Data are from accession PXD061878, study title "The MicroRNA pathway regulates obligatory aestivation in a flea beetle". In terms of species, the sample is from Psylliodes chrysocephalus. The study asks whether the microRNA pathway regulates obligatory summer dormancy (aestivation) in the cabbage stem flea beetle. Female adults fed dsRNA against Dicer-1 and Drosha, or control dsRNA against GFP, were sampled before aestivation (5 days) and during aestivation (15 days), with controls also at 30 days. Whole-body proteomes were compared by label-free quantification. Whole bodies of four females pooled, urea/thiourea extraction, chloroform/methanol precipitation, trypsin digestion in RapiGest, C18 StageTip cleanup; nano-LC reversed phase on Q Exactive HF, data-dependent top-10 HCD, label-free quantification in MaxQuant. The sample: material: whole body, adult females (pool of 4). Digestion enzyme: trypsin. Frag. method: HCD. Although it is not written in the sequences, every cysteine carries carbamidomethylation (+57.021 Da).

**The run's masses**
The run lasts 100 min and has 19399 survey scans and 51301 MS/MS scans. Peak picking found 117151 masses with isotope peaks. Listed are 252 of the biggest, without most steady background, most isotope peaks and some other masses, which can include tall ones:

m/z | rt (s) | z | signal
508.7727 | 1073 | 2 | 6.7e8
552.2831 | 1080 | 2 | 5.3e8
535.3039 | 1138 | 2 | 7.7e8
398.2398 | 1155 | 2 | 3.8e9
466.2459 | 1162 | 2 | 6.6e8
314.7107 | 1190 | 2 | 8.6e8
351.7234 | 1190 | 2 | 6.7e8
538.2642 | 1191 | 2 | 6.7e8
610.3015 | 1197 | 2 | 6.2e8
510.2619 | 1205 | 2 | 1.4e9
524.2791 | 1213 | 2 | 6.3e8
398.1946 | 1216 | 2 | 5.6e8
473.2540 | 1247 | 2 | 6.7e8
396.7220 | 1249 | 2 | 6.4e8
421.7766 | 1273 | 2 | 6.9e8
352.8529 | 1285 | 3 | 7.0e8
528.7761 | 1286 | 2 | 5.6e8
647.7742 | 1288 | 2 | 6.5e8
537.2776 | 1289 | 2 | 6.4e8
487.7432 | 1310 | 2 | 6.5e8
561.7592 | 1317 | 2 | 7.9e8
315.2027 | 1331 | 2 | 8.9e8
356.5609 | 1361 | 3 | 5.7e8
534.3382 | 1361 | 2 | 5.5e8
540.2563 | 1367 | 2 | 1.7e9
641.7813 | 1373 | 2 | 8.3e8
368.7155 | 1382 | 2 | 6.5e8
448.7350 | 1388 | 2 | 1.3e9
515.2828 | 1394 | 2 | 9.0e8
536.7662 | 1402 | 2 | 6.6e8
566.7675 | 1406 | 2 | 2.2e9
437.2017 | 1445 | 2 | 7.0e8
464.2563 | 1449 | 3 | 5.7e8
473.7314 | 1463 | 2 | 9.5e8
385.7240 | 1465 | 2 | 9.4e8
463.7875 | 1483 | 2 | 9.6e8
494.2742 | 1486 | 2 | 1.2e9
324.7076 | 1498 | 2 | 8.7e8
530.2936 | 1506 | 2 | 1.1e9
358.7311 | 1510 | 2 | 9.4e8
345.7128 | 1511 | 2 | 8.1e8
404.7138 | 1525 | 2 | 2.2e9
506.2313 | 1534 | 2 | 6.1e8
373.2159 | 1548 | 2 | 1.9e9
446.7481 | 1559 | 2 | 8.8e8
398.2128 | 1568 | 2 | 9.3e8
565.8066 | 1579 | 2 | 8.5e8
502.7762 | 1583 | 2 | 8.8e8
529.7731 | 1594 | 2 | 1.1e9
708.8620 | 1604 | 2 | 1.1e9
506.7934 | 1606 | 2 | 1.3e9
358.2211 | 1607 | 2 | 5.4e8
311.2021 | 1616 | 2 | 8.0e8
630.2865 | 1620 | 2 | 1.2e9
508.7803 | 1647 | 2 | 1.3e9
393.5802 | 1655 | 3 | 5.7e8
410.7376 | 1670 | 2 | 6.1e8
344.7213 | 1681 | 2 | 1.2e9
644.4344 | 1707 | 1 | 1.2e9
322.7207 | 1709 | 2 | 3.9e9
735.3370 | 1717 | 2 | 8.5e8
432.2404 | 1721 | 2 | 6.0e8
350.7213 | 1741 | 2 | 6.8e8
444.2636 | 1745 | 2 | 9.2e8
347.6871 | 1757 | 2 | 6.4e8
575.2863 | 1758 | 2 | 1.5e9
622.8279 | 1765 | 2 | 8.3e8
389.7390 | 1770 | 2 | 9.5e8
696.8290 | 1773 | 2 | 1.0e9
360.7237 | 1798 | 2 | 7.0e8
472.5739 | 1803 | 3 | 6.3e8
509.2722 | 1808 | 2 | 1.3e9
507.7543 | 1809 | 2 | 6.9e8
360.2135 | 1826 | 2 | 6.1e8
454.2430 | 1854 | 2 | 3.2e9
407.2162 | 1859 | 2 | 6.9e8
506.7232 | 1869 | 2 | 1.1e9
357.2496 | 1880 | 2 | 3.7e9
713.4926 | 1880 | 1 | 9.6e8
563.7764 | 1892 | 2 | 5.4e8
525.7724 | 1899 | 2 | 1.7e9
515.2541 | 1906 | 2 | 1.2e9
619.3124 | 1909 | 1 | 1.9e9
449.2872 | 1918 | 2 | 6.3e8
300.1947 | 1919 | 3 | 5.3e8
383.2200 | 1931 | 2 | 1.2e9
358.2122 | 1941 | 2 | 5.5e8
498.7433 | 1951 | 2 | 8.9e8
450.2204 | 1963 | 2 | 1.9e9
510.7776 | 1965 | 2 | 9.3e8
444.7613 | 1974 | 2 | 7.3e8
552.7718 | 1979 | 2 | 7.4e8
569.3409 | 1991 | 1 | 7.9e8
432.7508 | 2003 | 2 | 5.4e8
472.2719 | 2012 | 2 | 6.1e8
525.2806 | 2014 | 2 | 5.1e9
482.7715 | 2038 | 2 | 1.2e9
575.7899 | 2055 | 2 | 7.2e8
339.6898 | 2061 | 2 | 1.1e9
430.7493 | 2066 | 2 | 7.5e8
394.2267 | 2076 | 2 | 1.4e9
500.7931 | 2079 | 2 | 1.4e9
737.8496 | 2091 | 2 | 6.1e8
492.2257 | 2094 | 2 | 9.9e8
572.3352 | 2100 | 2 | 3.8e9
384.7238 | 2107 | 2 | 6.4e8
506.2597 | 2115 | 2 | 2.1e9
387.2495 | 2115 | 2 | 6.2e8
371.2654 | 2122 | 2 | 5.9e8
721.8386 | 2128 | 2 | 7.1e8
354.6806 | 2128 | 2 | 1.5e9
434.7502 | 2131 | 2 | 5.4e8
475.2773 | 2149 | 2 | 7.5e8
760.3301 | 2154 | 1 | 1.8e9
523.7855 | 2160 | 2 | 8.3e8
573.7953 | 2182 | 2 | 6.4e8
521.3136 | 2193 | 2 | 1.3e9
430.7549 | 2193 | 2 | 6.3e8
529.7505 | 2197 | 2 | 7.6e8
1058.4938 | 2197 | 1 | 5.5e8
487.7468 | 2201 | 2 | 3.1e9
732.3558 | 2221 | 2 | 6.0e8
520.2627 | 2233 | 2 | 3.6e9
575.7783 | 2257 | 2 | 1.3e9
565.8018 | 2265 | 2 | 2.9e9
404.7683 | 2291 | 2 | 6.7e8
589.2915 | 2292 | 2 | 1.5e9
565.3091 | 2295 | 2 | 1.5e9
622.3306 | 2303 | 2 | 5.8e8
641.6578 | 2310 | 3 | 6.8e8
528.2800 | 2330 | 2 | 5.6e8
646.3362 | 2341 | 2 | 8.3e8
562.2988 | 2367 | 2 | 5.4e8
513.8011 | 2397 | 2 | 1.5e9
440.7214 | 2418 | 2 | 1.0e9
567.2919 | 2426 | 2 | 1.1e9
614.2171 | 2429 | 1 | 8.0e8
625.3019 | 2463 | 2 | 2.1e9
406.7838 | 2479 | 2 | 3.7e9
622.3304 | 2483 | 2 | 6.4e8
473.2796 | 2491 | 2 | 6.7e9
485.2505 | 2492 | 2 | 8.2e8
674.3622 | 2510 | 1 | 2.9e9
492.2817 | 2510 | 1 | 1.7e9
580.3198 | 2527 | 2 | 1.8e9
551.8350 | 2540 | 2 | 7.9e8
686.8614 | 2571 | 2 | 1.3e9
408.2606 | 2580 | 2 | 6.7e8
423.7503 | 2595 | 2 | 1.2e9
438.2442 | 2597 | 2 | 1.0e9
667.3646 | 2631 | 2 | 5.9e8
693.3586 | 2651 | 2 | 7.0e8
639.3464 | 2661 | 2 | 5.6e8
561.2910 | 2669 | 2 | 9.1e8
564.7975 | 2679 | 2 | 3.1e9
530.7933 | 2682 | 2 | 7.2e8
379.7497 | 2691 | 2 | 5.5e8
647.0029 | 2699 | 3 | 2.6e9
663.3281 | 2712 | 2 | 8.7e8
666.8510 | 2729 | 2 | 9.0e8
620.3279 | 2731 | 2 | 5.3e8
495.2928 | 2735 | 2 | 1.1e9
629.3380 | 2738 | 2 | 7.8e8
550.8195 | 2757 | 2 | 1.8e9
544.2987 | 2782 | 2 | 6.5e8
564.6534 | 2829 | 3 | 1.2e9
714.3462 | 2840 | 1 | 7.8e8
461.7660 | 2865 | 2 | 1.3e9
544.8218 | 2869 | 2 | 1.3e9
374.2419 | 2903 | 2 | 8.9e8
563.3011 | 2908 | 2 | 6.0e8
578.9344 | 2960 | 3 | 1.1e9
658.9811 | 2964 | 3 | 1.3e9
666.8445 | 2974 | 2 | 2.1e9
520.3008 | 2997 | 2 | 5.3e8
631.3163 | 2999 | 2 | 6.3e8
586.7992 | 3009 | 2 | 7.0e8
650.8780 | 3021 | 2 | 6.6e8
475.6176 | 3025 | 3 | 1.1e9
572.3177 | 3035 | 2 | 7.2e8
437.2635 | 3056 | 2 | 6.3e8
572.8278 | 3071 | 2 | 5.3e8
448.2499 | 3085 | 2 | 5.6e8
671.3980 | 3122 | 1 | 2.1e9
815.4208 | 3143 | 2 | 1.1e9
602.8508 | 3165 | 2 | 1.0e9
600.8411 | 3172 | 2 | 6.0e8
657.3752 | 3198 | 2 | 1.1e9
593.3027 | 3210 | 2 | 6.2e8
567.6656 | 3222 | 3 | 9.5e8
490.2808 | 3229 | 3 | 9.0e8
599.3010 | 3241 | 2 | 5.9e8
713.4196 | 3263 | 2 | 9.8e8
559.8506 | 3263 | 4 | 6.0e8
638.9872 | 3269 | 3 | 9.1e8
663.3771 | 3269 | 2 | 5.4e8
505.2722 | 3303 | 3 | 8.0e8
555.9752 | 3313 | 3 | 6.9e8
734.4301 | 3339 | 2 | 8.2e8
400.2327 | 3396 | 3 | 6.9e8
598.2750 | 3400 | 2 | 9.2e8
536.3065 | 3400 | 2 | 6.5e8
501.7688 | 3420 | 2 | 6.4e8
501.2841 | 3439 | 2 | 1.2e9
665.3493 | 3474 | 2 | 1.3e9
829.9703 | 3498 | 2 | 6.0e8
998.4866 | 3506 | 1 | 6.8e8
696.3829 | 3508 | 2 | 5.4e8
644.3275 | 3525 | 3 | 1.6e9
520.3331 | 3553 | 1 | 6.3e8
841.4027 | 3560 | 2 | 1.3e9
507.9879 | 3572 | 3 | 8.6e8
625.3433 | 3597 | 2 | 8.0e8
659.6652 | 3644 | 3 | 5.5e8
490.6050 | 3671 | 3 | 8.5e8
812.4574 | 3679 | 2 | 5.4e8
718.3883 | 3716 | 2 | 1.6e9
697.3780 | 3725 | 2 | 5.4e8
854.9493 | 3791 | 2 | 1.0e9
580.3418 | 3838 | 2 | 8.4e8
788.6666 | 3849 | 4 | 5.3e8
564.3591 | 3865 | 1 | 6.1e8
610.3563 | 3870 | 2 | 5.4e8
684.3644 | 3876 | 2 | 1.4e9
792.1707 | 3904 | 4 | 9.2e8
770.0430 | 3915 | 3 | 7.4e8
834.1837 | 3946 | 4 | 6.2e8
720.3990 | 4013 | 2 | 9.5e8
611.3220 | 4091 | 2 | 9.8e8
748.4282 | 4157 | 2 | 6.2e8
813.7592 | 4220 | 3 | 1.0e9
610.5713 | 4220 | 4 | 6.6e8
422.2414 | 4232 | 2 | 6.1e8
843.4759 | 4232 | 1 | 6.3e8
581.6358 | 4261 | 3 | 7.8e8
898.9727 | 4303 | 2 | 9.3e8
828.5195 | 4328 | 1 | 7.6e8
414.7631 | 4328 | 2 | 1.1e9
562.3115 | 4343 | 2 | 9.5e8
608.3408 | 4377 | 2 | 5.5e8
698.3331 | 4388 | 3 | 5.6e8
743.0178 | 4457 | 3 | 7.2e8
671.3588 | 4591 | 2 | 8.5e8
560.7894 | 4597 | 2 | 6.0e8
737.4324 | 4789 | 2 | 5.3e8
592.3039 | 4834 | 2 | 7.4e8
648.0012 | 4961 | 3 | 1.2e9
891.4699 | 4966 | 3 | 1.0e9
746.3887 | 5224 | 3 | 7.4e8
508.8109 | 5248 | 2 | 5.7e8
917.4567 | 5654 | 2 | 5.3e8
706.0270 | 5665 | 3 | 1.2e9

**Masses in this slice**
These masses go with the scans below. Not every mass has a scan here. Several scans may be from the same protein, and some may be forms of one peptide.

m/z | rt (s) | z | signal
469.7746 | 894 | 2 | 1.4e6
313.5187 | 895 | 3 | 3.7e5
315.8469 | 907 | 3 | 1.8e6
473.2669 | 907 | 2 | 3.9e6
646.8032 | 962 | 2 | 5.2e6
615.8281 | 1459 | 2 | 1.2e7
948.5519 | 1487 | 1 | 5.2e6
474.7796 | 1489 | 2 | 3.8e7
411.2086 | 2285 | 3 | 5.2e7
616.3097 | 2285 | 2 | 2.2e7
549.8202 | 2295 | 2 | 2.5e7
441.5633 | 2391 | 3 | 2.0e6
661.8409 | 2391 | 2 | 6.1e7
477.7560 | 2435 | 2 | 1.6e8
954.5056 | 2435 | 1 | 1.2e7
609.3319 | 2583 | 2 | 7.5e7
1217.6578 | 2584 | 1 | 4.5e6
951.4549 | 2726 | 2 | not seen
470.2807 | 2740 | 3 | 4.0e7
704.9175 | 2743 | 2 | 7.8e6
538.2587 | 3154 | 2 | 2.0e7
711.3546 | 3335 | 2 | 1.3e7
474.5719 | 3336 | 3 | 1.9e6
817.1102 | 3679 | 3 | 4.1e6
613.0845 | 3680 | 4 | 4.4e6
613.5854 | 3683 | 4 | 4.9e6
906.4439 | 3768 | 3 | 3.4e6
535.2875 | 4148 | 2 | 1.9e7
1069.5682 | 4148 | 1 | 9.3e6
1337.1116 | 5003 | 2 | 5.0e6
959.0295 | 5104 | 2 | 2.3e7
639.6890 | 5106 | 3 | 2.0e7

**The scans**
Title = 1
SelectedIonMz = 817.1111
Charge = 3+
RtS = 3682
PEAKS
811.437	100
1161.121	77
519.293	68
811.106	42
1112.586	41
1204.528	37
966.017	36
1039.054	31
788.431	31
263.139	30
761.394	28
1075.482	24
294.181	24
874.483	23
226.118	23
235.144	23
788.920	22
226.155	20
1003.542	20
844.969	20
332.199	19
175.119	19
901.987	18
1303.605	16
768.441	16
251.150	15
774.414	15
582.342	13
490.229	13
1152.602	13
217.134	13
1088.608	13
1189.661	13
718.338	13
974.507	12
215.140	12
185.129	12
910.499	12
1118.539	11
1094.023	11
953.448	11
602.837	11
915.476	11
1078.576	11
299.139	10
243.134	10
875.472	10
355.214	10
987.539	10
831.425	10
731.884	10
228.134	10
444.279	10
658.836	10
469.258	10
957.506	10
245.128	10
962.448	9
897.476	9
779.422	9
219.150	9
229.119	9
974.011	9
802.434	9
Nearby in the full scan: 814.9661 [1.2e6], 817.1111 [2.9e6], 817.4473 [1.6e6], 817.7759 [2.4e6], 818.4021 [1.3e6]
Fragment ions: {"215.140": "internal TL", "217.134": "internal PF-CO", "226.118": "internal QP", "226.155": "b_2", "228.134": "internal IN", "245.128": "internal PF", "294.181": "y_2", "355.214": "b_3-H2O", "519.293": "y_4", "731.884": "b_12(2+)", "761.394": "y_6", "774.414": "y_19(3+)", "779.422": "b_13-H2O(2+)", "788.431": "b_13(2+)", "811.106": "precursor-H2O(3+)", "811.437": "precursor-NH3(3+)", "844.969": "b_14(2+)", "874.483": "y_7", "901.987": "b_15(2+)", "910.499": "b_8-NH3", "957.506": "b_16-NH3(2+)", "966.017": "b_16(2+)", "1003.542": "y_16(2+)", "1039.054": "y_17(2+)", "1078.576": "b_18(2+)", "1088.608": "y_9", "1112.586": "y_18(2+)", "1152.602": "y_19-NH3(2+)", "1161.121": "y_19(2+)", "1189.661": "y_10"}
Top candidate: KPFANVNRWFTTLINQPQFK
Confidence: 99%
Lower-ranked matches: none
Source protein: Elongation factor 1-gamma (PSYICH_LOCUS10838, A0A9P0D676)
Likely also present: LAFVEDELEVAEDR (2+, m/z 817.90): y_1 175.119, b_2 185.129, b_3 332.199, y_4 490.229, y_6 718.338, y_7 831.425, y_10 1204.528, y_11 1303.605

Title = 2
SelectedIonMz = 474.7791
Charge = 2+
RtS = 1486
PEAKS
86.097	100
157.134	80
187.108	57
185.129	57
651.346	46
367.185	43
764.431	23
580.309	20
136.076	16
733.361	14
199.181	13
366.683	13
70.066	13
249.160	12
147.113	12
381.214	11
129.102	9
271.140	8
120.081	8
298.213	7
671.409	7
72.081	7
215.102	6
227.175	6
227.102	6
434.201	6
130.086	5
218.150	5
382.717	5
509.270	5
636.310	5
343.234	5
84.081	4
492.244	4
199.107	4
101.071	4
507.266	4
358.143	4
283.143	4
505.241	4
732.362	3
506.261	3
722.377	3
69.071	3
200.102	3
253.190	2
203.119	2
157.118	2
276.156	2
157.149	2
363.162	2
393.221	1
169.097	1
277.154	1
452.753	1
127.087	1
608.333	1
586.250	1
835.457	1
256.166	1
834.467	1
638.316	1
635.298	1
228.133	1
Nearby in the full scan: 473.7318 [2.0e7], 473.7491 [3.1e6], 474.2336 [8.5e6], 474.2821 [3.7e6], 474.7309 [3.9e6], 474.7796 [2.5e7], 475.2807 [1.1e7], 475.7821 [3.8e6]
Fragment ions: {"84.081": "K-NH3 immonium", "86.097": "L/I immonium", "101.071": "Q immonium", "129.102": "y_1-H2O", "130.086": "y_1-NH3", "136.076": "Y immonium", "147.113": "y_1", "157.134": "a_2", "185.129": "b_2", "199.181": "internal LI-CO", "200.102": "internal AQ", "218.150": "y_2", "227.175": "internal LI", "256.166": "internal IAA", "271.140": "internal AAQ", "298.213": "b_3", "381.214": "y_3", "382.717": "y_7(2+)", "434.201": "internal AAQY", "492.244": "y_4-NH3", "509.270": "y_4", "580.309": "y_5", "651.346": "y_6", "764.431": "y_7"}
Top candidate: ALIAAQYAK
Confidence: 99%
Lower-ranked matches: none
Source protein: Elongation factor 1-gamma (PSYICH_LOCUS10838, A0A9P0D676)

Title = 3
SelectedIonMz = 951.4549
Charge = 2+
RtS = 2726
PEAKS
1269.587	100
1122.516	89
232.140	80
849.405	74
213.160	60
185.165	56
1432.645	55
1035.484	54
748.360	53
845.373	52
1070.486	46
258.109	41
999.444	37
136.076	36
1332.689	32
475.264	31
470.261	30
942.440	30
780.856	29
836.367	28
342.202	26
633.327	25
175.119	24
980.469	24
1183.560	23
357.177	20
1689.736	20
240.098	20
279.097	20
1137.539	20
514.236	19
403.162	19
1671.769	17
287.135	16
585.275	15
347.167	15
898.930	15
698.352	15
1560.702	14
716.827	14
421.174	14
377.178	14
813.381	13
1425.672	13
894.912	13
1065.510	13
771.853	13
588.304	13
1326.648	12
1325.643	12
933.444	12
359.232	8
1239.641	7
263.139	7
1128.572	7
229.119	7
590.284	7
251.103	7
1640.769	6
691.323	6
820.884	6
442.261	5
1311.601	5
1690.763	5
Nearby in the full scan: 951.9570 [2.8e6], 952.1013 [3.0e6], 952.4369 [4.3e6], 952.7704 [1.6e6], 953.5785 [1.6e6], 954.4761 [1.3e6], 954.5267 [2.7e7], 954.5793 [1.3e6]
Fragment ions: {"136.076": "Y immonium", "175.119": "y_1", "185.165": "a_2", "213.160": "b_2", "229.119": "internal VE", "232.140": "y_2", "240.098": "internal EQ-H2O", "258.109": "internal EQ", "342.202": "b_3", "347.167": "y_3", "357.177": "internal VEQ", "403.162": "internal EQY-H2O", "421.174": "internal EQY", "470.261": "b_4", "475.264": "y_4", "590.284": "y_5", "633.327": "b_5", "716.827": "y_12(2+)", "748.360": "y_7", "771.853": "y_13-H2O(2+)", "780.856": "y_13(2+)", "836.367": "y_14-H2O(2+)", "845.373": "y_14(2+)", "849.405": "y_8", "894.912": "y_15(2+)", "1035.484": "y_9", "1122.516": "y_10", "1269.587": "y_11", "1432.645": "y_12", "1560.702": "y_13", "1689.736": "y_14"}
Top candidate: LVEQYFSWTGTDKDGR
Confidence: 99%
Lower-ranked matches: none
Source protein: Elongation factor 1-gamma (PSYICH_LOCUS10838, A0A9P0D676)

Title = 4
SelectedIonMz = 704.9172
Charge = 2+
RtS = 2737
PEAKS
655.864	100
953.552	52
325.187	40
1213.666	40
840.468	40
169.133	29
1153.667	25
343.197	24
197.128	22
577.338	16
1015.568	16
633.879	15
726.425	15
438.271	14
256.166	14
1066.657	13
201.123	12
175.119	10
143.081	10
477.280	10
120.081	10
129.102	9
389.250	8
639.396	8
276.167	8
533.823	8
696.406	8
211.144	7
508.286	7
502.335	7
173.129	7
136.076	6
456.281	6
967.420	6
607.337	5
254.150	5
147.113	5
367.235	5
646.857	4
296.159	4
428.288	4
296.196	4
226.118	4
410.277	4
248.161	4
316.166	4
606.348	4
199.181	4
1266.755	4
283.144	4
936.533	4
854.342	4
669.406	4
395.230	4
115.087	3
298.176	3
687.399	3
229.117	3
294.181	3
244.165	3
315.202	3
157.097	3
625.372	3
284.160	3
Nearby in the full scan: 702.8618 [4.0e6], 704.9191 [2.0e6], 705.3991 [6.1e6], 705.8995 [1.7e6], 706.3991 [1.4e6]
Fragment ions: {"115.087": "a_2", "143.081": "b_2", "173.129": "internal LS-CO", "175.119": "y_1", "201.123": "internal LS", "256.166": "b_3", "276.167": "y_2", "315.202": "a_4", "325.187": "b_4-H2O", "343.197": "b_4", "389.250": "y_3", "428.288": "a_5", "438.271": "b_5-H2O", "456.281": "b_5", "477.280": "y_8(2+)", "502.335": "y_4", "533.823": "y_9(2+)", "577.338": "y_10(2+)", "625.372": "y_11-NH3(2+)", "633.879": "y_11(2+)", "639.396": "y_5", "696.406": "precursor-NH3(2+)", "726.425": "y_6", "840.468": "y_7", "936.533": "y_8-NH3", "953.552": "y_8", "1153.667": "y_10", "1266.755": "y_11"}
Top candidate: AALSILNSHLLTR
Confidence: 99%
Lower-ranked matches: none
Source protein: Elongation factor 1-gamma (PSYICH_LOCUS10838, A0A9P0D676)

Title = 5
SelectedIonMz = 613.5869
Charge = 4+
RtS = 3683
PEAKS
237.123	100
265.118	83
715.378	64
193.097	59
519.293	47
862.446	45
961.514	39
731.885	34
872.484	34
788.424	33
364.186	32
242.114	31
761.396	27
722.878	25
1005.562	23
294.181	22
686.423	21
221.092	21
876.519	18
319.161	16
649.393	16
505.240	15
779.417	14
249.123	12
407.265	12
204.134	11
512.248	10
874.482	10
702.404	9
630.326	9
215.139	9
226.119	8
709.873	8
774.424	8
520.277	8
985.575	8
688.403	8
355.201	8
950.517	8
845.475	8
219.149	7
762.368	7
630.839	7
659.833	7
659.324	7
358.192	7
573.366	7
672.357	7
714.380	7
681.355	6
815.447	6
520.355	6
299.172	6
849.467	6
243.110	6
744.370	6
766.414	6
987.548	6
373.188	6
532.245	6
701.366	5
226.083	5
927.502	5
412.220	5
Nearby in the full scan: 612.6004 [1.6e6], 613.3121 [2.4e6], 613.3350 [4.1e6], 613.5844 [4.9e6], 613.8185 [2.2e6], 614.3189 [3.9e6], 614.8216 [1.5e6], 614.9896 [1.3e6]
Fragment ions: {"294.181": "y_2", "373.188": "internal PQF", "519.293": "y_4", "630.326": "y_5-NH3", "630.839": "b_10(2+)", "672.357": "b_11-H2O(2+)", "681.355": "b_11(2+)", "722.878": "b_12-H2O(2+)", "731.885": "b_12(2+)", "744.370": "y_6-NH3", "761.396": "y_6", "774.424": "y_19(3+)", "779.417": "b_13-H2O(2+)", "788.424": "b_13(2+)", "874.482": "y_7", "927.502": "b_8", "987.548": "y_8"}
Top candidate: KPFANVNRWFTTLINQPQFK at M+2
Confidence: 90%
Lower-ranked matches: none
Source protein: Elongation factor 1-gamma (PSYICH_LOCUS10838, A0A9P0D676)

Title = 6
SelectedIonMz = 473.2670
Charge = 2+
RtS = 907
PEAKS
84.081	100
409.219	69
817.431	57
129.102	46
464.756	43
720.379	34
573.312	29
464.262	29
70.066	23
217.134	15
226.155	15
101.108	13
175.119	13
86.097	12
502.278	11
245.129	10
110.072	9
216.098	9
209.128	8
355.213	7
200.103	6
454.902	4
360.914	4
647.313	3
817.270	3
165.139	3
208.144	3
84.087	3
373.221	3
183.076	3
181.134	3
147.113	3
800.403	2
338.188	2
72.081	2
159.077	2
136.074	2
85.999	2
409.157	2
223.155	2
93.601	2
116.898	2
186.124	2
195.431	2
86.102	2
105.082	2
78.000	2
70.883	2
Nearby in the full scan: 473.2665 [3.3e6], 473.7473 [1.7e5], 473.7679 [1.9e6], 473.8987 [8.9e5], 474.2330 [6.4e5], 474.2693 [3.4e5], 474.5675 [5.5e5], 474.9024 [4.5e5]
Fragment ions: {"70.066": "P immonium", "72.081": "V immonium", "84.081": "K-NH3 immonium", "101.108": "a_1", "175.119": "y_1", "208.144": "b_2-H2O", "209.128": "b_2-NH3", "217.134": "internal PF-CO", "226.155": "b_2", "245.129": "internal PF", "355.213": "b_3-H2O", "373.221": "b_3", "409.219": "y_7(2+)", "464.262": "precursor-H2O(2+)", "464.756": "precursor-NH3(2+)", "502.278": "y_4", "573.312": "y_5", "720.379": "y_6", "800.403": "y_7-NH3", "817.431": "y_7"}
Top candidate: KPFANVNR
Confidence: 99%
Lower-ranked matches: none
Source protein: Elongation factor 1-gamma (PSYICH_LOCUS10838, A0A9P0D676)

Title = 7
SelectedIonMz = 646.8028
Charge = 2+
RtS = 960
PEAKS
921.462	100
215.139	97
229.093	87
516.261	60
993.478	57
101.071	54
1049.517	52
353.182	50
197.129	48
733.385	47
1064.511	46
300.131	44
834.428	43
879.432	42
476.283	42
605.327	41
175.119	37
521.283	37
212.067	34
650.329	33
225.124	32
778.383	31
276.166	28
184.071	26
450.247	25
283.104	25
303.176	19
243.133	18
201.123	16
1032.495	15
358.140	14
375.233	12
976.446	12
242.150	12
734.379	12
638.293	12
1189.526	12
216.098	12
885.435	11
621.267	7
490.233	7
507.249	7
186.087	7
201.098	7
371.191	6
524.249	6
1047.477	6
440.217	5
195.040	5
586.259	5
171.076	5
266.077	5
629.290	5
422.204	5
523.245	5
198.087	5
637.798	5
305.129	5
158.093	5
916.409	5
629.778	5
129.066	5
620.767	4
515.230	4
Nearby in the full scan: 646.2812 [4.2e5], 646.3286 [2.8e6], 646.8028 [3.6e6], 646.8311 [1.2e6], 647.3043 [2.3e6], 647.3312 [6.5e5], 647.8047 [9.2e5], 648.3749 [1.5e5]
Fragment ions: {"101.071": "Q immonium", "158.093": "y_1-NH3", "175.119": "y_1", "201.098": "a_2", "212.067": "b_2-NH3", "229.093": "b_2", "283.104": "b_3-NH3", "300.131": "b_3", "303.176": "y_2", "440.217": "y_7(2+)", "450.247": "y_3", "521.283": "y_4", "524.249": "y_9-NH3(2+)", "637.798": "precursor-H2O(2+)", "638.293": "precursor-NH3(2+)", "650.329": "y_5", "778.383": "y_6", "879.432": "y_7", "976.446": "y_8-NH3", "993.478": "y_8", "1047.477": "y_9-NH3", "1064.511": "y_9"}
Top candidate: NNANTQEAFQR
Confidence: 99%
Lower-ranked matches: none
Source protein: Elongation factor 1-gamma (PSYICH_LOCUS10838, A0A9P0D676)
Likely also present: EIQSTQETVTR (2+, m/z 646.33): b_2 243.133, y_2 276.166, b_3 371.191, y_3 375.233, y_4 476.283, y_5 605.327, y_6 733.385, y_7 834.428, y_8 921.462, y_9 1049.517

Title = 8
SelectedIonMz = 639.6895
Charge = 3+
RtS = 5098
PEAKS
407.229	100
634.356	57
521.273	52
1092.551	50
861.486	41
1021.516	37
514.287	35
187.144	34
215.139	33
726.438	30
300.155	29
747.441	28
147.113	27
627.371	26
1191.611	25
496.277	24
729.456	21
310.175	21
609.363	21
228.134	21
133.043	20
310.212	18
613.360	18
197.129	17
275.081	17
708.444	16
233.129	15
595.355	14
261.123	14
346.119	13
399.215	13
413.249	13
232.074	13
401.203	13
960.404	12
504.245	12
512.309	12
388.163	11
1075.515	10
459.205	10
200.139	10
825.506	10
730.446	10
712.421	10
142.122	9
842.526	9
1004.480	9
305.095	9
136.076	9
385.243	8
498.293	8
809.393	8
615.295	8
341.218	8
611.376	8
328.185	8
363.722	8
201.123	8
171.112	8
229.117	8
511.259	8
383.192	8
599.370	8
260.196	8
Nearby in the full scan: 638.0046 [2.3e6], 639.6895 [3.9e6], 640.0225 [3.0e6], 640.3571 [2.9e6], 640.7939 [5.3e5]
Fragment ions: {"133.043": "C(cam) immonium", "136.076": "Y immonium", "147.113": "y_1", "171.112": "internal VA", "187.144": "a_2", "197.129": "b_2-H2O", "200.139": "internal NL-CO", "201.123": "internal DI-CO", "215.139": "b_2", "228.134": "internal NL", "229.117": "internal DI", "232.074": "internal AC", "233.129": "internal PY-CO", "261.123": "internal PY", "275.081": "internal CN", "300.155": "internal LAD", "310.175": "y_2", "310.212": "b_3-H2O", "328.185": "internal DIV", "341.218": "internal NLL", "346.119": "internal ACN", "388.163": "internal CNL", "401.203": "internal TLAD", "407.229": "y_3", "459.205": "internal ACNL", "496.277": "b_5-H2O", "504.245": "y_4-NH3", "511.259": "y_8(2+)", "514.287": "b_5", "521.273": "y_4", "609.363": "b_6-H2O", "627.371": "b_6", "634.356": "y_5", "726.438": "b_7", "747.441": "y_6", "825.506": "b_8", "861.486": "y_7", "1004.480": "y_8-NH3", "1021.516": "y_8", "1075.515": "y_9-NH3", "1092.551": "y_9", "1191.611": "y_10"}
Top candidate: LTLADIVVACNLLNPYK
Confidence: 99%
Lower-ranked matches: none
Source protein: Elongation factor 1-gamma (PSYICH_LOCUS10838, A0A9P0D676)

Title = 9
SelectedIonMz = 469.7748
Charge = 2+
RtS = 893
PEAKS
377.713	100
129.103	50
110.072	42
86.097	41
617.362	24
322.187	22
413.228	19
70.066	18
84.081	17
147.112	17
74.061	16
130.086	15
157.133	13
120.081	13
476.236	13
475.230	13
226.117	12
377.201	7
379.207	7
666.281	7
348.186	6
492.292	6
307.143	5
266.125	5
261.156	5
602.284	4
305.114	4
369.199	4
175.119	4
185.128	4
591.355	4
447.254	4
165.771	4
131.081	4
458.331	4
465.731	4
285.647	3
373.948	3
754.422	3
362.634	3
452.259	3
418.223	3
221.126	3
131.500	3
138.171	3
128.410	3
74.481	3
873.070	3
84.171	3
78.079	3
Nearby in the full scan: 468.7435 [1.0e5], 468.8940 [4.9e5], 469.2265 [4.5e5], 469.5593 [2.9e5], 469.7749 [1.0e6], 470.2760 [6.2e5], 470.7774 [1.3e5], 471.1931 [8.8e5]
Fragment ions: {"84.081": "K-NH3 immonium", "86.097": "L/I immonium", "110.072": "H immonium", "129.103": "y_1-H2O", "130.086": "y_1-NH3", "147.112": "y_1", "157.133": "a_2", "185.128": "b_2", "261.156": "y_2", "266.125": "internal AHG", "322.187": "b_3", "348.186": "y_3", "369.199": "y_7-NH3(2+)", "377.713": "y_7(2+)", "379.207": "b_4", "413.228": "y_8(2+)", "447.254": "y_4", "492.292": "b_5", "591.355": "b_6", "617.362": "y_6", "754.422": "y_7"}
Top candidate: LAHGIVSNK
Confidence: 99%
Lower-ranked matches: none
Source protein: Protein CutA homolog (PSYICH_LOCUS12993, A0A9P0D8D5)

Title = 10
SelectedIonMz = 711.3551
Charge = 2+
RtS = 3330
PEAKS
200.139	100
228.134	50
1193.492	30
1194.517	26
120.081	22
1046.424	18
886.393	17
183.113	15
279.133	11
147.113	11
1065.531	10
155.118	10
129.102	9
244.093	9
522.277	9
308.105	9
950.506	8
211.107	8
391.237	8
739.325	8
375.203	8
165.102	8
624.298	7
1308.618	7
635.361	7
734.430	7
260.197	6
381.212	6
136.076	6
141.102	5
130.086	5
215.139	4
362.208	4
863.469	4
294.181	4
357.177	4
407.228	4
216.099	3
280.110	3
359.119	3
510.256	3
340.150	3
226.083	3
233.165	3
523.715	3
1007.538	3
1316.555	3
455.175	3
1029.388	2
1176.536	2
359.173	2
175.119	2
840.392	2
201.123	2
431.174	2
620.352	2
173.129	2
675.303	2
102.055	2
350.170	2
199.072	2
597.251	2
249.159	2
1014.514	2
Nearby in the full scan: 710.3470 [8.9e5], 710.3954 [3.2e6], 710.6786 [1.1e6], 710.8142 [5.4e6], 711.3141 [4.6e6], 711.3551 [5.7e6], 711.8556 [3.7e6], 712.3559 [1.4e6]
Fragment ions: {"102.055": "E immonium", "129.102": "y_1-H2O", "130.086": "y_1-NH3", "147.113": "y_1", "200.139": "a_2", "211.107": "b_2-NH3", "216.099": "internal NE-CO", "226.083": "internal NE-H2O", "228.134": "b_2", "244.093": "internal NE", "260.197": "y_2", "340.150": "b_3-NH3", "357.177": "b_3", "359.119": "internal NED", "391.237": "y_3", "431.174": "internal DSEV", "455.175": "b_4-NH3", "522.277": "y_4", "635.361": "y_5", "734.430": "y_6", "863.469": "y_7", "950.506": "y_8", "1065.531": "y_9", "1308.618": "y_11"}
Top candidate: INEDSEVLMMIK
Confidence: 99%
Lower-ranked matches: none
Source protein: Protein CutA homolog (PSYICH_LOCUS12993, A0A9P0D8D5)
Likely also present: NIFCFDNESFK (2+, m/z 710.81): y_2 294.181, b_3 375.203, y_3 381.212, y_4 510.256, y_5 624.298, y_6 739.325, y_7 886.393, y_8 1046.424, y_9 1193.492

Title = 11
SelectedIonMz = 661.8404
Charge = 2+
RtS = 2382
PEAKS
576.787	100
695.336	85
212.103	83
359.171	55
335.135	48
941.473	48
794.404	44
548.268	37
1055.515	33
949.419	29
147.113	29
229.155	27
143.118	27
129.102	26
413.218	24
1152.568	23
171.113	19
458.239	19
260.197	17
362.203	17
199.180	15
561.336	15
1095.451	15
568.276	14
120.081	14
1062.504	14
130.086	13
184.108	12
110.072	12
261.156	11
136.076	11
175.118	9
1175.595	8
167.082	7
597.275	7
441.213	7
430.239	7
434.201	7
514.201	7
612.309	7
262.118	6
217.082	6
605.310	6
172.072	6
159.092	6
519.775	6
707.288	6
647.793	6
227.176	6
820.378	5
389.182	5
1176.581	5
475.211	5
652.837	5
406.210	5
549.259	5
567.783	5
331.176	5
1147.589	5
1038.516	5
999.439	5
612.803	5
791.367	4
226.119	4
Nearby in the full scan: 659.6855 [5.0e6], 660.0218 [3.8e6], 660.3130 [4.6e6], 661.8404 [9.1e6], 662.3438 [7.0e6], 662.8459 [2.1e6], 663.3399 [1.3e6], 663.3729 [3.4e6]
Fragment ions: {"120.081": "F immonium", "129.102": "y_1-H2O", "130.086": "y_1-NH3", "143.118": "a_2", "147.113": "y_1", "171.113": "b_2", "184.108": "internal PN-CO", "212.103": "internal PN", "261.156": "y_2", "262.118": "internal NF", "359.171": "internal PNF", "362.203": "y_3", "458.239": "internal PNFV", "548.268": "y_5", "567.783": "y_10-H2O(2+)", "568.276": "y_10-NH3(2+)", "576.787": "y_10(2+)", "605.310": "internal PNFVF", "612.309": "y_11(2+)", "652.837": "precursor-H2O(2+)", "695.336": "y_6", "794.404": "y_7", "941.473": "y_8", "1055.515": "y_9", "1152.568": "y_10"}
Top candidate: VAPNFVFGETNK
Confidence: 99%
Lower-ranked matches: none
Source protein: Elongation factor 1-gamma (PSYICH_LOCUS10838, A0A9P0D676)
Likely also present: RNEFCIEILK (2+, m/z 661.35): y_2 260.197, b_5 707.288, b_6 820.378, b_7 949.419, b_8 1062.504, b_9 1175.595

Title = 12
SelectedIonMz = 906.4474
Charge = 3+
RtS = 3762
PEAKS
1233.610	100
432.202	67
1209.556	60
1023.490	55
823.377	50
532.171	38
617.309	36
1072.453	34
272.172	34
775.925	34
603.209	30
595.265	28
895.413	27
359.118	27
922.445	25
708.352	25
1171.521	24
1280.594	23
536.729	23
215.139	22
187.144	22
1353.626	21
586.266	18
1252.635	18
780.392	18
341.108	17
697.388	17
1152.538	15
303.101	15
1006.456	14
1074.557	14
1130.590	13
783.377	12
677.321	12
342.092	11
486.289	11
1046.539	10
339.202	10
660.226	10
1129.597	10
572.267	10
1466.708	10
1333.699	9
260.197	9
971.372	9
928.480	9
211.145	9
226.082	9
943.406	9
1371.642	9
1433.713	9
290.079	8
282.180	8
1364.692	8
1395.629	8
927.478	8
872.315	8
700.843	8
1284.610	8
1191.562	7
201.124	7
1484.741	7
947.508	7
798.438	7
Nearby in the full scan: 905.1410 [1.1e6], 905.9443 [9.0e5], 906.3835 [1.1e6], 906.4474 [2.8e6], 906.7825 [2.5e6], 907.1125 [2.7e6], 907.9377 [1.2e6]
Fragment ions: {"260.197": "y_2", "339.202": "internal PIQ", "536.729": "b_9(2+)", "586.266": "b_10(2+)", "617.309": "y_11(2+)", "677.321": "b_12-H2O(2+)", "708.352": "y_13-H2O(2+)", "780.392": "y_7", "783.377": "b_7", "895.413": "y_8", "943.406": "b_8", "1006.456": "y_9-NH3", "1023.490": "y_9", "1072.453": "b_9", "1171.521": "b_10", "1233.610": "y_11", "1284.610": "b_11", "1353.626": "b_12-H2O", "1371.642": "b_12", "1433.713": "y_13", "1466.708": "b_13-H2O", "1484.741": "b_13"}
Top candidate: ANHPYTVCEVISLPIQN(deam)GNDAYLK
Confidence: 90%
Lower-ranked matches: none
Source protein: Protein CutA homolog (PSYICH_LOCUS12993, A0A9P0D8D5)

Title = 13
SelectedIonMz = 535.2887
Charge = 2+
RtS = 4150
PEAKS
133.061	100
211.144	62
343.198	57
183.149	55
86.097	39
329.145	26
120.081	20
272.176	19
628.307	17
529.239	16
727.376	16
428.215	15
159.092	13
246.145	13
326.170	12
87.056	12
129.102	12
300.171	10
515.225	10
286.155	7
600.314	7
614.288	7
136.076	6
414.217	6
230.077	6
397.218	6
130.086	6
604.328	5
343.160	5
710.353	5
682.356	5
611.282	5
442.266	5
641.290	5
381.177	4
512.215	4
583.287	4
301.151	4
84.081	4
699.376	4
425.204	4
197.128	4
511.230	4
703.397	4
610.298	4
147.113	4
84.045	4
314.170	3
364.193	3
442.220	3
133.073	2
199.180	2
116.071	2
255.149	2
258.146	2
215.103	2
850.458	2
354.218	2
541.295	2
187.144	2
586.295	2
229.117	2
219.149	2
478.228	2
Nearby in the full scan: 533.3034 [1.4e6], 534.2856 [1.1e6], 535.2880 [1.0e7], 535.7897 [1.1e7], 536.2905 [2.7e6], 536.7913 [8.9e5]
Fragment ions: {"86.097": "L/I immonium", "87.056": "N immonium", "133.061": "y_1", "159.092": "W immonium", "183.149": "internal PI-CO", "197.128": "internal VP", "211.144": "internal PI", "215.103": "internal DV", "229.117": "y_2-NH3", "230.077": "internal ND", "246.145": "y_2", "272.176": "a_2", "300.171": "b_2", "314.170": "internal DVV", "326.170": "y_3-NH3", "329.145": "internal NDV", "343.160": "internal IND", "343.198": "y_3", "414.217": "b_3", "428.215": "internal NDVV", "442.266": "y_4", "511.230": "b_4-H2O", "512.215": "b_4-NH3", "529.239": "b_4", "600.314": "a_5", "610.298": "b_5-H2O", "611.282": "b_5-NH3", "628.307": "b_5", "710.353": "b_6-NH3", "727.376": "b_6"}
Top candidate: WINDVVPIN
Confidence: 99%
Lower-ranked matches: none
Source protein: Protein CutA homolog (PSYICH_LOCUS12993, A0A9P0D8D5)

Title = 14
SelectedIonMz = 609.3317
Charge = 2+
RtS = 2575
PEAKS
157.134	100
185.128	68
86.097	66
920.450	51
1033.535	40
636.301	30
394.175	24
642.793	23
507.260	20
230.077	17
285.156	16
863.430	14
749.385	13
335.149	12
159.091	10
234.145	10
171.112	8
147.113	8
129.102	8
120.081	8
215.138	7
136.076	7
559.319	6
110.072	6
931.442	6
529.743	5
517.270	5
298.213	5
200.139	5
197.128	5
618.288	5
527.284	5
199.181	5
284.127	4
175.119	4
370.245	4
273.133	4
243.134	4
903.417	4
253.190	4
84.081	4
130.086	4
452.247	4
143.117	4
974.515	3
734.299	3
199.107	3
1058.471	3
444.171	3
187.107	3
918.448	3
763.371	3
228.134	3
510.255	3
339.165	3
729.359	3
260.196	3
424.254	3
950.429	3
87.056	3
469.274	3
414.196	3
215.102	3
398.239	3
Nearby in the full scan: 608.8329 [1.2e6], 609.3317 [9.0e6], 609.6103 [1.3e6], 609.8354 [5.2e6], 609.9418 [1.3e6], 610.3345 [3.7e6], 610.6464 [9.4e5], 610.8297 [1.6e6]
Fragment ions: {"84.081": "K-NH3 immonium", "86.097": "L/I immonium", "87.056": "N immonium", "129.102": "y_1-H2O", "130.086": "y_1-NH3", "143.117": "internal LG-CO", "147.113": "y_1", "157.134": "a_2", "171.112": "internal LG", "185.128": "b_2", "200.139": "internal NI-CO", "215.138": "internal IE-CO", "228.134": "internal NI", "234.145": "y_2", "243.134": "internal IE", "285.156": "internal LGN", "298.213": "b_3", "394.175": "y_3", "398.239": "internal ILGN", "414.196": "internal GNIE", "452.247": "b_5-NH3", "469.274": "b_5", "507.260": "y_4", "517.270": "y_9(2+)", "618.288": "y_5-H2O", "636.301": "y_5", "749.385": "y_6", "863.430": "y_7", "903.417": "y_8-NH3", "920.450": "y_8", "1033.535": "y_9"}
Top candidate: AILGNIELCSK
Confidence: 99%
Lower-ranked matches: none
Source protein: Elongation factor 1-gamma (PSYICH_LOCUS10838, A0A9P0D676)

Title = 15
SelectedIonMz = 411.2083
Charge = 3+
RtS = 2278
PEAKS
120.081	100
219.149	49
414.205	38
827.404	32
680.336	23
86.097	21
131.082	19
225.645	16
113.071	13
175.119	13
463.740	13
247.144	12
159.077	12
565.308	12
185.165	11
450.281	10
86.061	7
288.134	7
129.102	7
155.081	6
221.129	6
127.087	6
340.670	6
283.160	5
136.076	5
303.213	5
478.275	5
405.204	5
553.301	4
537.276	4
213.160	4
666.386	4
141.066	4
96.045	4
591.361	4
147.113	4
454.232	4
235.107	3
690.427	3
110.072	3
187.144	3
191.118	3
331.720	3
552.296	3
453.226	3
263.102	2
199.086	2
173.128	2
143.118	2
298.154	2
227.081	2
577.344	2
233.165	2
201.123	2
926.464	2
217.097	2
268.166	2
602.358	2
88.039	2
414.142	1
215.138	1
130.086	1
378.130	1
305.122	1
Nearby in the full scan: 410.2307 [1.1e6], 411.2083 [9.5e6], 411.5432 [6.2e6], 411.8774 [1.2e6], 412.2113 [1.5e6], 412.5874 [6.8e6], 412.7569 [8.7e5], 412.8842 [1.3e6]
Fragment ions: {"88.039": "D immonium", "120.081": "F immonium", "131.082": "a_2", "141.066": "b_2-H2O", "159.077": "b_2", "175.119": "y_1", "219.149": "internal FV-CO", "225.645": "y_3(2+)", "235.107": "internal FD-CO", "247.144": "internal FV", "263.102": "internal FD", "283.160": "y_4(2+)", "288.134": "b_3-H2O", "303.213": "y_2", "340.670": "y_5(2+)", "378.130": "internal FDD", "405.204": "precursor-H2O(3+)", "414.205": "y_6(2+)", "450.281": "y_3", "463.740": "y_7(2+)", "537.276": "y_8(2+)", "565.308": "y_4", "680.336": "y_5", "827.404": "y_6", "926.464": "y_7"}
Top candidate: GTFVFDDFKR
Confidence: 99%
Lower-ranked matches: none
Source protein: Elongation factor 1-gamma (PSYICH_LOCUS10838, A0A9P0D676)

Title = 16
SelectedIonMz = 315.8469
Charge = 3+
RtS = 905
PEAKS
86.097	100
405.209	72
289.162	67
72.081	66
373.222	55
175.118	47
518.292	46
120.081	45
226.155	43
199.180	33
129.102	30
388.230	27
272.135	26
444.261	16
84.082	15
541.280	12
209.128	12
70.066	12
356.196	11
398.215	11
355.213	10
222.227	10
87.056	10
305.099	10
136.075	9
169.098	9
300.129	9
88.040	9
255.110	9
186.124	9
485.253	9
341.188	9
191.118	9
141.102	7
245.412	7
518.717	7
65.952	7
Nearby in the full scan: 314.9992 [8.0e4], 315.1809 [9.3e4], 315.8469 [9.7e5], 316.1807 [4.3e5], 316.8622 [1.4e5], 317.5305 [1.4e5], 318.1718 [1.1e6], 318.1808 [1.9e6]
Same neutral mass as scan 6, in a different charge state and at about the same time. Recurring here: scan 6's b_2, b_3 and y_1.
Fragment ions: {"70.066": "P immonium", "72.081": "V immonium", "84.082": "K-NH3 immonium", "87.056": "N immonium", "120.081": "F immonium", "175.118": "y_1", "209.128": "b_2-NH3", "226.155": "b_2", "272.135": "y_2-NH3", "289.162": "y_2", "355.213": "b_3-H2O", "356.196": "b_3-NH3", "373.222": "b_3", "388.230": "y_3", "444.261": "b_4", "541.280": "b_5-NH3"}
Top candidate: KPFANVNR
Confidence: 99%
Lower-ranked matches: none
Source protein: Elongation factor 1-gamma (PSYICH_LOCUS10838, A0A9P0D676)

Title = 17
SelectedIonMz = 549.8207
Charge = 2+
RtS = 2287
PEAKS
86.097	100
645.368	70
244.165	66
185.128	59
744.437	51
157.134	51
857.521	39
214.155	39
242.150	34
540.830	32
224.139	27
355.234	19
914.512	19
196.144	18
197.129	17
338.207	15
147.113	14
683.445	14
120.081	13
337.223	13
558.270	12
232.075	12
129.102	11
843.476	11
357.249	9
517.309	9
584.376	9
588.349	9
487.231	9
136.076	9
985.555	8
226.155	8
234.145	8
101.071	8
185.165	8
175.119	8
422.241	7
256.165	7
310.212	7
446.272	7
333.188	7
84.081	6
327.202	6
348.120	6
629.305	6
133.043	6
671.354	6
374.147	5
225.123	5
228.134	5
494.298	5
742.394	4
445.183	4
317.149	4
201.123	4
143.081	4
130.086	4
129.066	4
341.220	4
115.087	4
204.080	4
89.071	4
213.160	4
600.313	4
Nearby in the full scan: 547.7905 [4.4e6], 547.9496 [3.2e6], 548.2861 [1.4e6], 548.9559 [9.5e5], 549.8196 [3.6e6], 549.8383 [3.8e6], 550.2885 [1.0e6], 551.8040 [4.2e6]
Fragment ions: {"84.081": "K-NH3 immonium", "86.097": "L/I immonium", "129.102": "y_1-H2O", "130.086": "y_1-NH3", "133.043": "C(cam) immonium", "147.113": "y_1", "157.134": "a_2", "185.128": "b_2", "226.155": "y_2-H2O", "244.165": "y_2", "256.165": "b_3", "327.202": "internal VNI", "341.220": "internal NII", "357.249": "y_3", "374.147": "internal CVN", "422.241": "y_7(2+)", "445.183": "internal ACVN", "487.231": "internal CVNI", "584.376": "y_5", "629.305": "b_6", "683.445": "y_6", "742.394": "b_7", "843.476": "y_7", "914.512": "y_8", "985.555": "y_9"}
Top candidate: LAACVNIIPK
Confidence: 99%
Lower-ranked matches: none
Source protein: Protein CutA homolog (PSYICH_LOCUS12993, A0A9P0D8D5)

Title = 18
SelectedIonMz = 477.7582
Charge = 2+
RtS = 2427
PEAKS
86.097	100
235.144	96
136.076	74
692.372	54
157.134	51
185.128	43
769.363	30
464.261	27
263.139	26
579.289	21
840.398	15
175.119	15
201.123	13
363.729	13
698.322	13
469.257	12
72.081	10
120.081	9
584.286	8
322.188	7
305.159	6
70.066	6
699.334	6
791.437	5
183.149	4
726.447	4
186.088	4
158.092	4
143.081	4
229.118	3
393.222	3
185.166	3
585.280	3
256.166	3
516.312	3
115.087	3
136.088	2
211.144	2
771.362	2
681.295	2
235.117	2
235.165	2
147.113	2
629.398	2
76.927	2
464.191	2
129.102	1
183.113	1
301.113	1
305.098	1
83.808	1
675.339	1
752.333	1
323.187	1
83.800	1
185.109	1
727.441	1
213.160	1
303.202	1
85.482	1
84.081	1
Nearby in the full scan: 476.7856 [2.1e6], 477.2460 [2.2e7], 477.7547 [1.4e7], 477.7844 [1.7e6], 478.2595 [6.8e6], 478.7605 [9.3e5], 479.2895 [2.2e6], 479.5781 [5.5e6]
Fragment ions: {"72.081": "V immonium", "86.097": "L/I immonium", "115.087": "internal AA-CO", "120.081": "F immonium", "136.076": "Y immonium", "143.081": "internal AA", "158.092": "y_1-NH3", "175.119": "y_1", "185.166": "internal VL-CO", "201.123": "internal LD-CO", "213.160": "internal VL", "229.118": "internal LD", "235.144": "a_2", "263.139": "b_2", "305.159": "y_2-NH3", "322.188": "y_2", "393.222": "y_3", "464.261": "y_4", "579.289": "y_5", "675.339": "y_6-NH3", "692.372": "y_6", "791.437": "y_7"}
Top candidate: YVLDAAFR
Confidence: 99%
Lower-ranked matches: none
Source protein: Elongation factor 1-gamma (PSYICH_LOCUS10838, A0A9P0D676)
Likely also present: LAANDFFR (2+, m/z 477.25): b_2 185.128, b_3 256.166, y_3 469.257, y_4 584.286, y_5 698.322, y_6 769.363, y_7 840.398

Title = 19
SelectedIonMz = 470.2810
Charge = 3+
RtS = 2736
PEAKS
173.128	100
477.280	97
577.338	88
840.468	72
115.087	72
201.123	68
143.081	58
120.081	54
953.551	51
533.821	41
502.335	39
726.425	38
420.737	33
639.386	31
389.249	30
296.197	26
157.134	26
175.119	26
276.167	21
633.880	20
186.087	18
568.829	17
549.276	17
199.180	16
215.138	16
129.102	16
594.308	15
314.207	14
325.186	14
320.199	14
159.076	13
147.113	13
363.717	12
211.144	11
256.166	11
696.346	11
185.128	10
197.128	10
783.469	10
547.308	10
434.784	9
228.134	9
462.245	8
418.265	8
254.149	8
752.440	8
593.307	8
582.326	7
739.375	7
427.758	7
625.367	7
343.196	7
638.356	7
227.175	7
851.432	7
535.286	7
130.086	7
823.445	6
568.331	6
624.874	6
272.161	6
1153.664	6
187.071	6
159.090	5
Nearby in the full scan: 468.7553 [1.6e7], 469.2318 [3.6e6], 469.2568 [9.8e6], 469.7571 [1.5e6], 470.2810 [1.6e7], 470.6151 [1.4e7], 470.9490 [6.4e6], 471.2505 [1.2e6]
Same neutral mass as scan 4, in a different charge state and at about the same time. Recurring here: scan 4's y_6, y_7, y_8, y_8(2+), y_9(2+), y_10, y_10(2+) and y_11(2+).
Fragment ions: {"115.087": "a_2", "143.081": "b_2", "157.134": "internal AL-CO", "173.128": "internal LS-CO", "175.119": "y_1", "185.128": "internal AL", "197.128": "internal LT-H2O", "199.180": "internal IL-CO", "201.123": "internal LS", "215.138": "internal LT", "227.175": "internal IL", "228.134": "internal LN", "254.149": "internal ALS-H2O", "256.166": "b_3", "272.161": "internal ALS", "276.167": "y_2", "296.197": "internal LSI-H2O", "314.207": "internal LSI", "320.199": "y_5(2+)", "325.186": "b_4-H2O", "343.196": "b_4", "363.717": "y_6(2+)", "389.249": "y_3", "420.737": "y_7(2+)", "477.280": "y_8(2+)", "502.335": "y_4", "533.821": "y_9(2+)", "568.331": "y_10-H2O(2+)", "568.829": "y_10-NH3(2+)", "577.338": "y_10(2+)", "624.874": "y_11-H2O(2+)", "625.367": "y_11-NH3(2+)", "633.880": "y_11(2+)", "726.425": "y_6", "823.445": "y_7-NH3", "840.468": "y_7", "953.551": "y_8", "1153.664": "y_10"}
Top candidate: AALSILNSHLLTR
Confidence: 99%
Lower-ranked matches: none
Source protein: Elongation factor 1-gamma (PSYICH_LOCUS10838, A0A9P0D676)

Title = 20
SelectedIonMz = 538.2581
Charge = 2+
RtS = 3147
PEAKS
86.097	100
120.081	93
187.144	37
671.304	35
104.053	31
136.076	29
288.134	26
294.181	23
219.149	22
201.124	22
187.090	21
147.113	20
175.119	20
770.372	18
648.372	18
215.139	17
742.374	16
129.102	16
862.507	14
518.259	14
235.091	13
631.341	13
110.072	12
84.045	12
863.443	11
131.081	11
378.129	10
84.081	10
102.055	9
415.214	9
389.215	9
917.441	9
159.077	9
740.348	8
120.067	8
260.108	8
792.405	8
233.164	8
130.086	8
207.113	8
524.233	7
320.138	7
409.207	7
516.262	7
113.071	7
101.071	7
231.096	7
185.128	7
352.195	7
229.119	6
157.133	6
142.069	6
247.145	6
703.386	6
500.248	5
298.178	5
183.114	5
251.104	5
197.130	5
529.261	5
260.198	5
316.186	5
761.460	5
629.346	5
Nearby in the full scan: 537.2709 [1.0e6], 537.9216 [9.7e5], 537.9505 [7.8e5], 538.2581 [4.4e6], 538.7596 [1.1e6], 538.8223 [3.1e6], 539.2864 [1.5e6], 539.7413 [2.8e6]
Against scan 15, this peptide measures about 156.10 Da lighter. The peaks in common include scan 15's b_2. Moved by the same mass: scan 15's y_2 to 147.113 (y_1 here), y_3 to 294.181 (y_2 here), y_4 to 409.207 (y_3 here), y_5 to 524.233 (y_4 here), y_6 to 671.304 (y_5 here).
Fragment ions: {"84.081": "K-NH3 immonium", "120.081": "F immonium", "129.102": "y_1-H2O", "130.086": "y_1-NH3", "131.081": "a_2", "147.113": "y_1", "159.077": "b_2", "288.134": "b_3-H2O", "294.181": "y_2", "378.129": "internal FDD", "409.207": "y_3", "524.233": "y_4", "671.304": "y_5", "770.372": "y_6", "917.441": "y_7"}
Top candidate: GTFVFDDFK
Confidence: 99%
Lower-ranked matches: none
Source protein: Elongation factor 1-gamma (PSYICH_LOCUS10838, A0A9P0D676)
Likely also present: TLTLPTGVFK (2+, m/z 538.82): b_2 215.139, b_3 316.186, y_6 648.372, y_7 761.460, y_8 862.507

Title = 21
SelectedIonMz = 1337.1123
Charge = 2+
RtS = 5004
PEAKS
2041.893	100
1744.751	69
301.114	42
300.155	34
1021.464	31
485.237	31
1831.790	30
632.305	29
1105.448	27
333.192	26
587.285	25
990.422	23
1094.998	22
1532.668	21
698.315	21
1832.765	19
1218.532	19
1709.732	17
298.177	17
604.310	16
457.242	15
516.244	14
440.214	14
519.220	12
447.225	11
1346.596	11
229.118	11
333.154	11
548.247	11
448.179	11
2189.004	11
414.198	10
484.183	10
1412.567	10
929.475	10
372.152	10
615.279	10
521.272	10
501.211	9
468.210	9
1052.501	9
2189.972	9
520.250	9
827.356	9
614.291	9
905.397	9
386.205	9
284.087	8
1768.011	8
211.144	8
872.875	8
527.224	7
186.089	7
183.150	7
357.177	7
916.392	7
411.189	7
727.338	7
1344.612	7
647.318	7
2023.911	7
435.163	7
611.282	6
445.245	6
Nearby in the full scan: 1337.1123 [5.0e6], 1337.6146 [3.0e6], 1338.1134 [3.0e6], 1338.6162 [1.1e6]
Fragment ions: {"183.150": "internal PL-CO", "186.089": "b_2", "211.144": "internal PL", "229.118": "internal DL", "284.087": "b_3-NH3", "298.177": "internal PLS", "300.155": "internal DLA", "301.114": "b_3", "333.192": "y_2", "357.177": "internal QDL", "386.205": "a_4", "414.198": "b_4", "445.245": "internal FPLS", "447.225": "internal DLAF", "457.242": "a_5", "468.210": "b_5-NH3", "485.237": "b_5", "527.224": "internal PDWQ", "604.310": "a_6", "611.282": "y_4", "614.291": "b_6-H2O", "615.279": "b_6-NH3", "632.305": "b_6", "698.315": "y_5", "827.356": "y_6", "872.875": "y_13(2+)", "916.392": "y_14(2+)", "929.475": "b_9", "990.422": "y_7", "1021.464": "y_16(2+)", "1094.998": "y_17(2+)", "1105.448": "y_8", "1218.532": "y_9", "1346.596": "y_10", "1532.668": "y_11", "1744.751": "y_13", "1831.790": "y_14", "2023.911": "y_16-H2O", "2189.004": "y_17"}
Top candidate: GQDLAFPLSPDWQIDYESYDWK
Confidence: 99%
Lower-ranked matches: none
Source protein: Elongation factor 1-gamma (PSYICH_LOCUS10838, A0A9P0D676)

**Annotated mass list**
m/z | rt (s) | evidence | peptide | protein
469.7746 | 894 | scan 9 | LAHGIVSNK | Protein CutA homolog (A0A9P0D8D5)
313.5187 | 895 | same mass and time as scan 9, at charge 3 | LAHGIVSNK | Protein CutA homolog (A0A9P0D8D5)
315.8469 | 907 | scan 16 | KPFANVNR | Elongation factor 1-gamma (A0A9P0D676)
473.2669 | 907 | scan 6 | KPFANVNR | Elongation factor 1-gamma (A0A9P0D676)
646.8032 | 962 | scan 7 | NNANTQEAFQR | Elongation factor 1-gamma (A0A9P0D676)
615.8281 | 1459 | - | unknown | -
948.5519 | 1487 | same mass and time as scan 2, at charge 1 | ALIAAQYAK | Elongation factor 1-gamma (A0A9P0D676)
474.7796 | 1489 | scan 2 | ALIAAQYAK | Elongation factor 1-gamma (A0A9P0D676)
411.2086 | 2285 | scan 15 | GTFVFDDFKR | Elongation factor 1-gamma (A0A9P0D676)
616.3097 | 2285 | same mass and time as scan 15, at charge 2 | GTFVFDDFKR | Elongation factor 1-gamma (A0A9P0D676)
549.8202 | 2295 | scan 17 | LAACVNIIPK | Protein CutA homolog (A0A9P0D8D5)
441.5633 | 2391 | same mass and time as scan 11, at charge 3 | VAPNFVFGETNK | Elongation factor 1-gamma (A0A9P0D676)
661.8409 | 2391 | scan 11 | VAPNFVFGETNK | Elongation factor 1-gamma (A0A9P0D676)
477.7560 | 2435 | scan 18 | YVLDAAFR | Elongation factor 1-gamma (A0A9P0D676)
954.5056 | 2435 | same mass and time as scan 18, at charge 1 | YVLDAAFR | Elongation factor 1-gamma (A0A9P0D676)
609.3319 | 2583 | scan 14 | AILGNIELCSK | Elongation factor 1-gamma (A0A9P0D676)
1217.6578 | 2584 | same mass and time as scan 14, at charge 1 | AILGNIELCSK | Elongation factor 1-gamma (A0A9P0D676)
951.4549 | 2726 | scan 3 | LVEQYFSWTGTDKDGR | Elongation factor 1-gamma (A0A9P0D676)
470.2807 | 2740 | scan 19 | AALSILNSHLLTR | Elongation factor 1-gamma (A0A9P0D676)
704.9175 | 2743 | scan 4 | AALSILNSHLLTR | Elongation factor 1-gamma (A0A9P0D676)
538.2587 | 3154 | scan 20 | GTFVFDDFK | Elongation factor 1-gamma (A0A9P0D676)
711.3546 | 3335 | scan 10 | INEDSEVLMMIK | Protein CutA homolog (A0A9P0D8D5)
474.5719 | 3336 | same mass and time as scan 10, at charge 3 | INEDSEVLMMIK | Protein CutA homolog (A0A9P0D8D5)
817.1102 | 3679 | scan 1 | KPFANVNRWFTTLINQPQFK | Elongation factor 1-gamma (A0A9P0D676)
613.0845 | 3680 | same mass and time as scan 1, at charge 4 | KPFANVNRWFTTLINQPQFK | Elongation factor 1-gamma (A0A9P0D676)
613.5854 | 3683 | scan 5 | KPFANVNRWFTTLINQPQFK at M+2 | Elongation factor 1-gamma (A0A9P0D676)
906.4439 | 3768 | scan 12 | ANHPYTVCEVISLPIQN(deam)GNDAYLK | Protein CutA homolog (A0A9P0D8D5)
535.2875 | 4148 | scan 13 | WINDVVPIN | Protein CutA homolog (A0A9P0D8D5)
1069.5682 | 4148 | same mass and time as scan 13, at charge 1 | WINDVVPIN | Protein CutA homolog (A0A9P0D8D5)
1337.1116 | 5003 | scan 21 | GQDLAFPLSPDWQIDYESYDWK | Elongation factor 1-gamma (A0A9P0D676)
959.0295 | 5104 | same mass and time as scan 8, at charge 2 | LTLADIVVACNLLNPYK | Elongation factor 1-gamma (A0A9P0D676)
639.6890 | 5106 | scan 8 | LTLADIVVACNLLNPYK | Elongation factor 1-gamma (A0A9P0D676)

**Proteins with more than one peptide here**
- Scans 1, 2, 3, 4, 5, 6, 7, 8, 11, 14, 15, 16, 18, 19, 20 and 21: 13 peptides of Elongation factor 1-gamma (PSYICH_LOCUS10838, A0A9P0D676). These scans cover residues 18-26, 31-42, 120-130, 137-149, 157-212, 279-288, 371-392 and 404-419 of its 428 residues.
- Scans 9, 10, 12, 13 and 17: 5 peptides of Protein CutA homolog (PSYICH_LOCUS12993, A0A9P0D8D5). These scans cover residues 62-80, 91-102 and 117-149 of its 149 residues.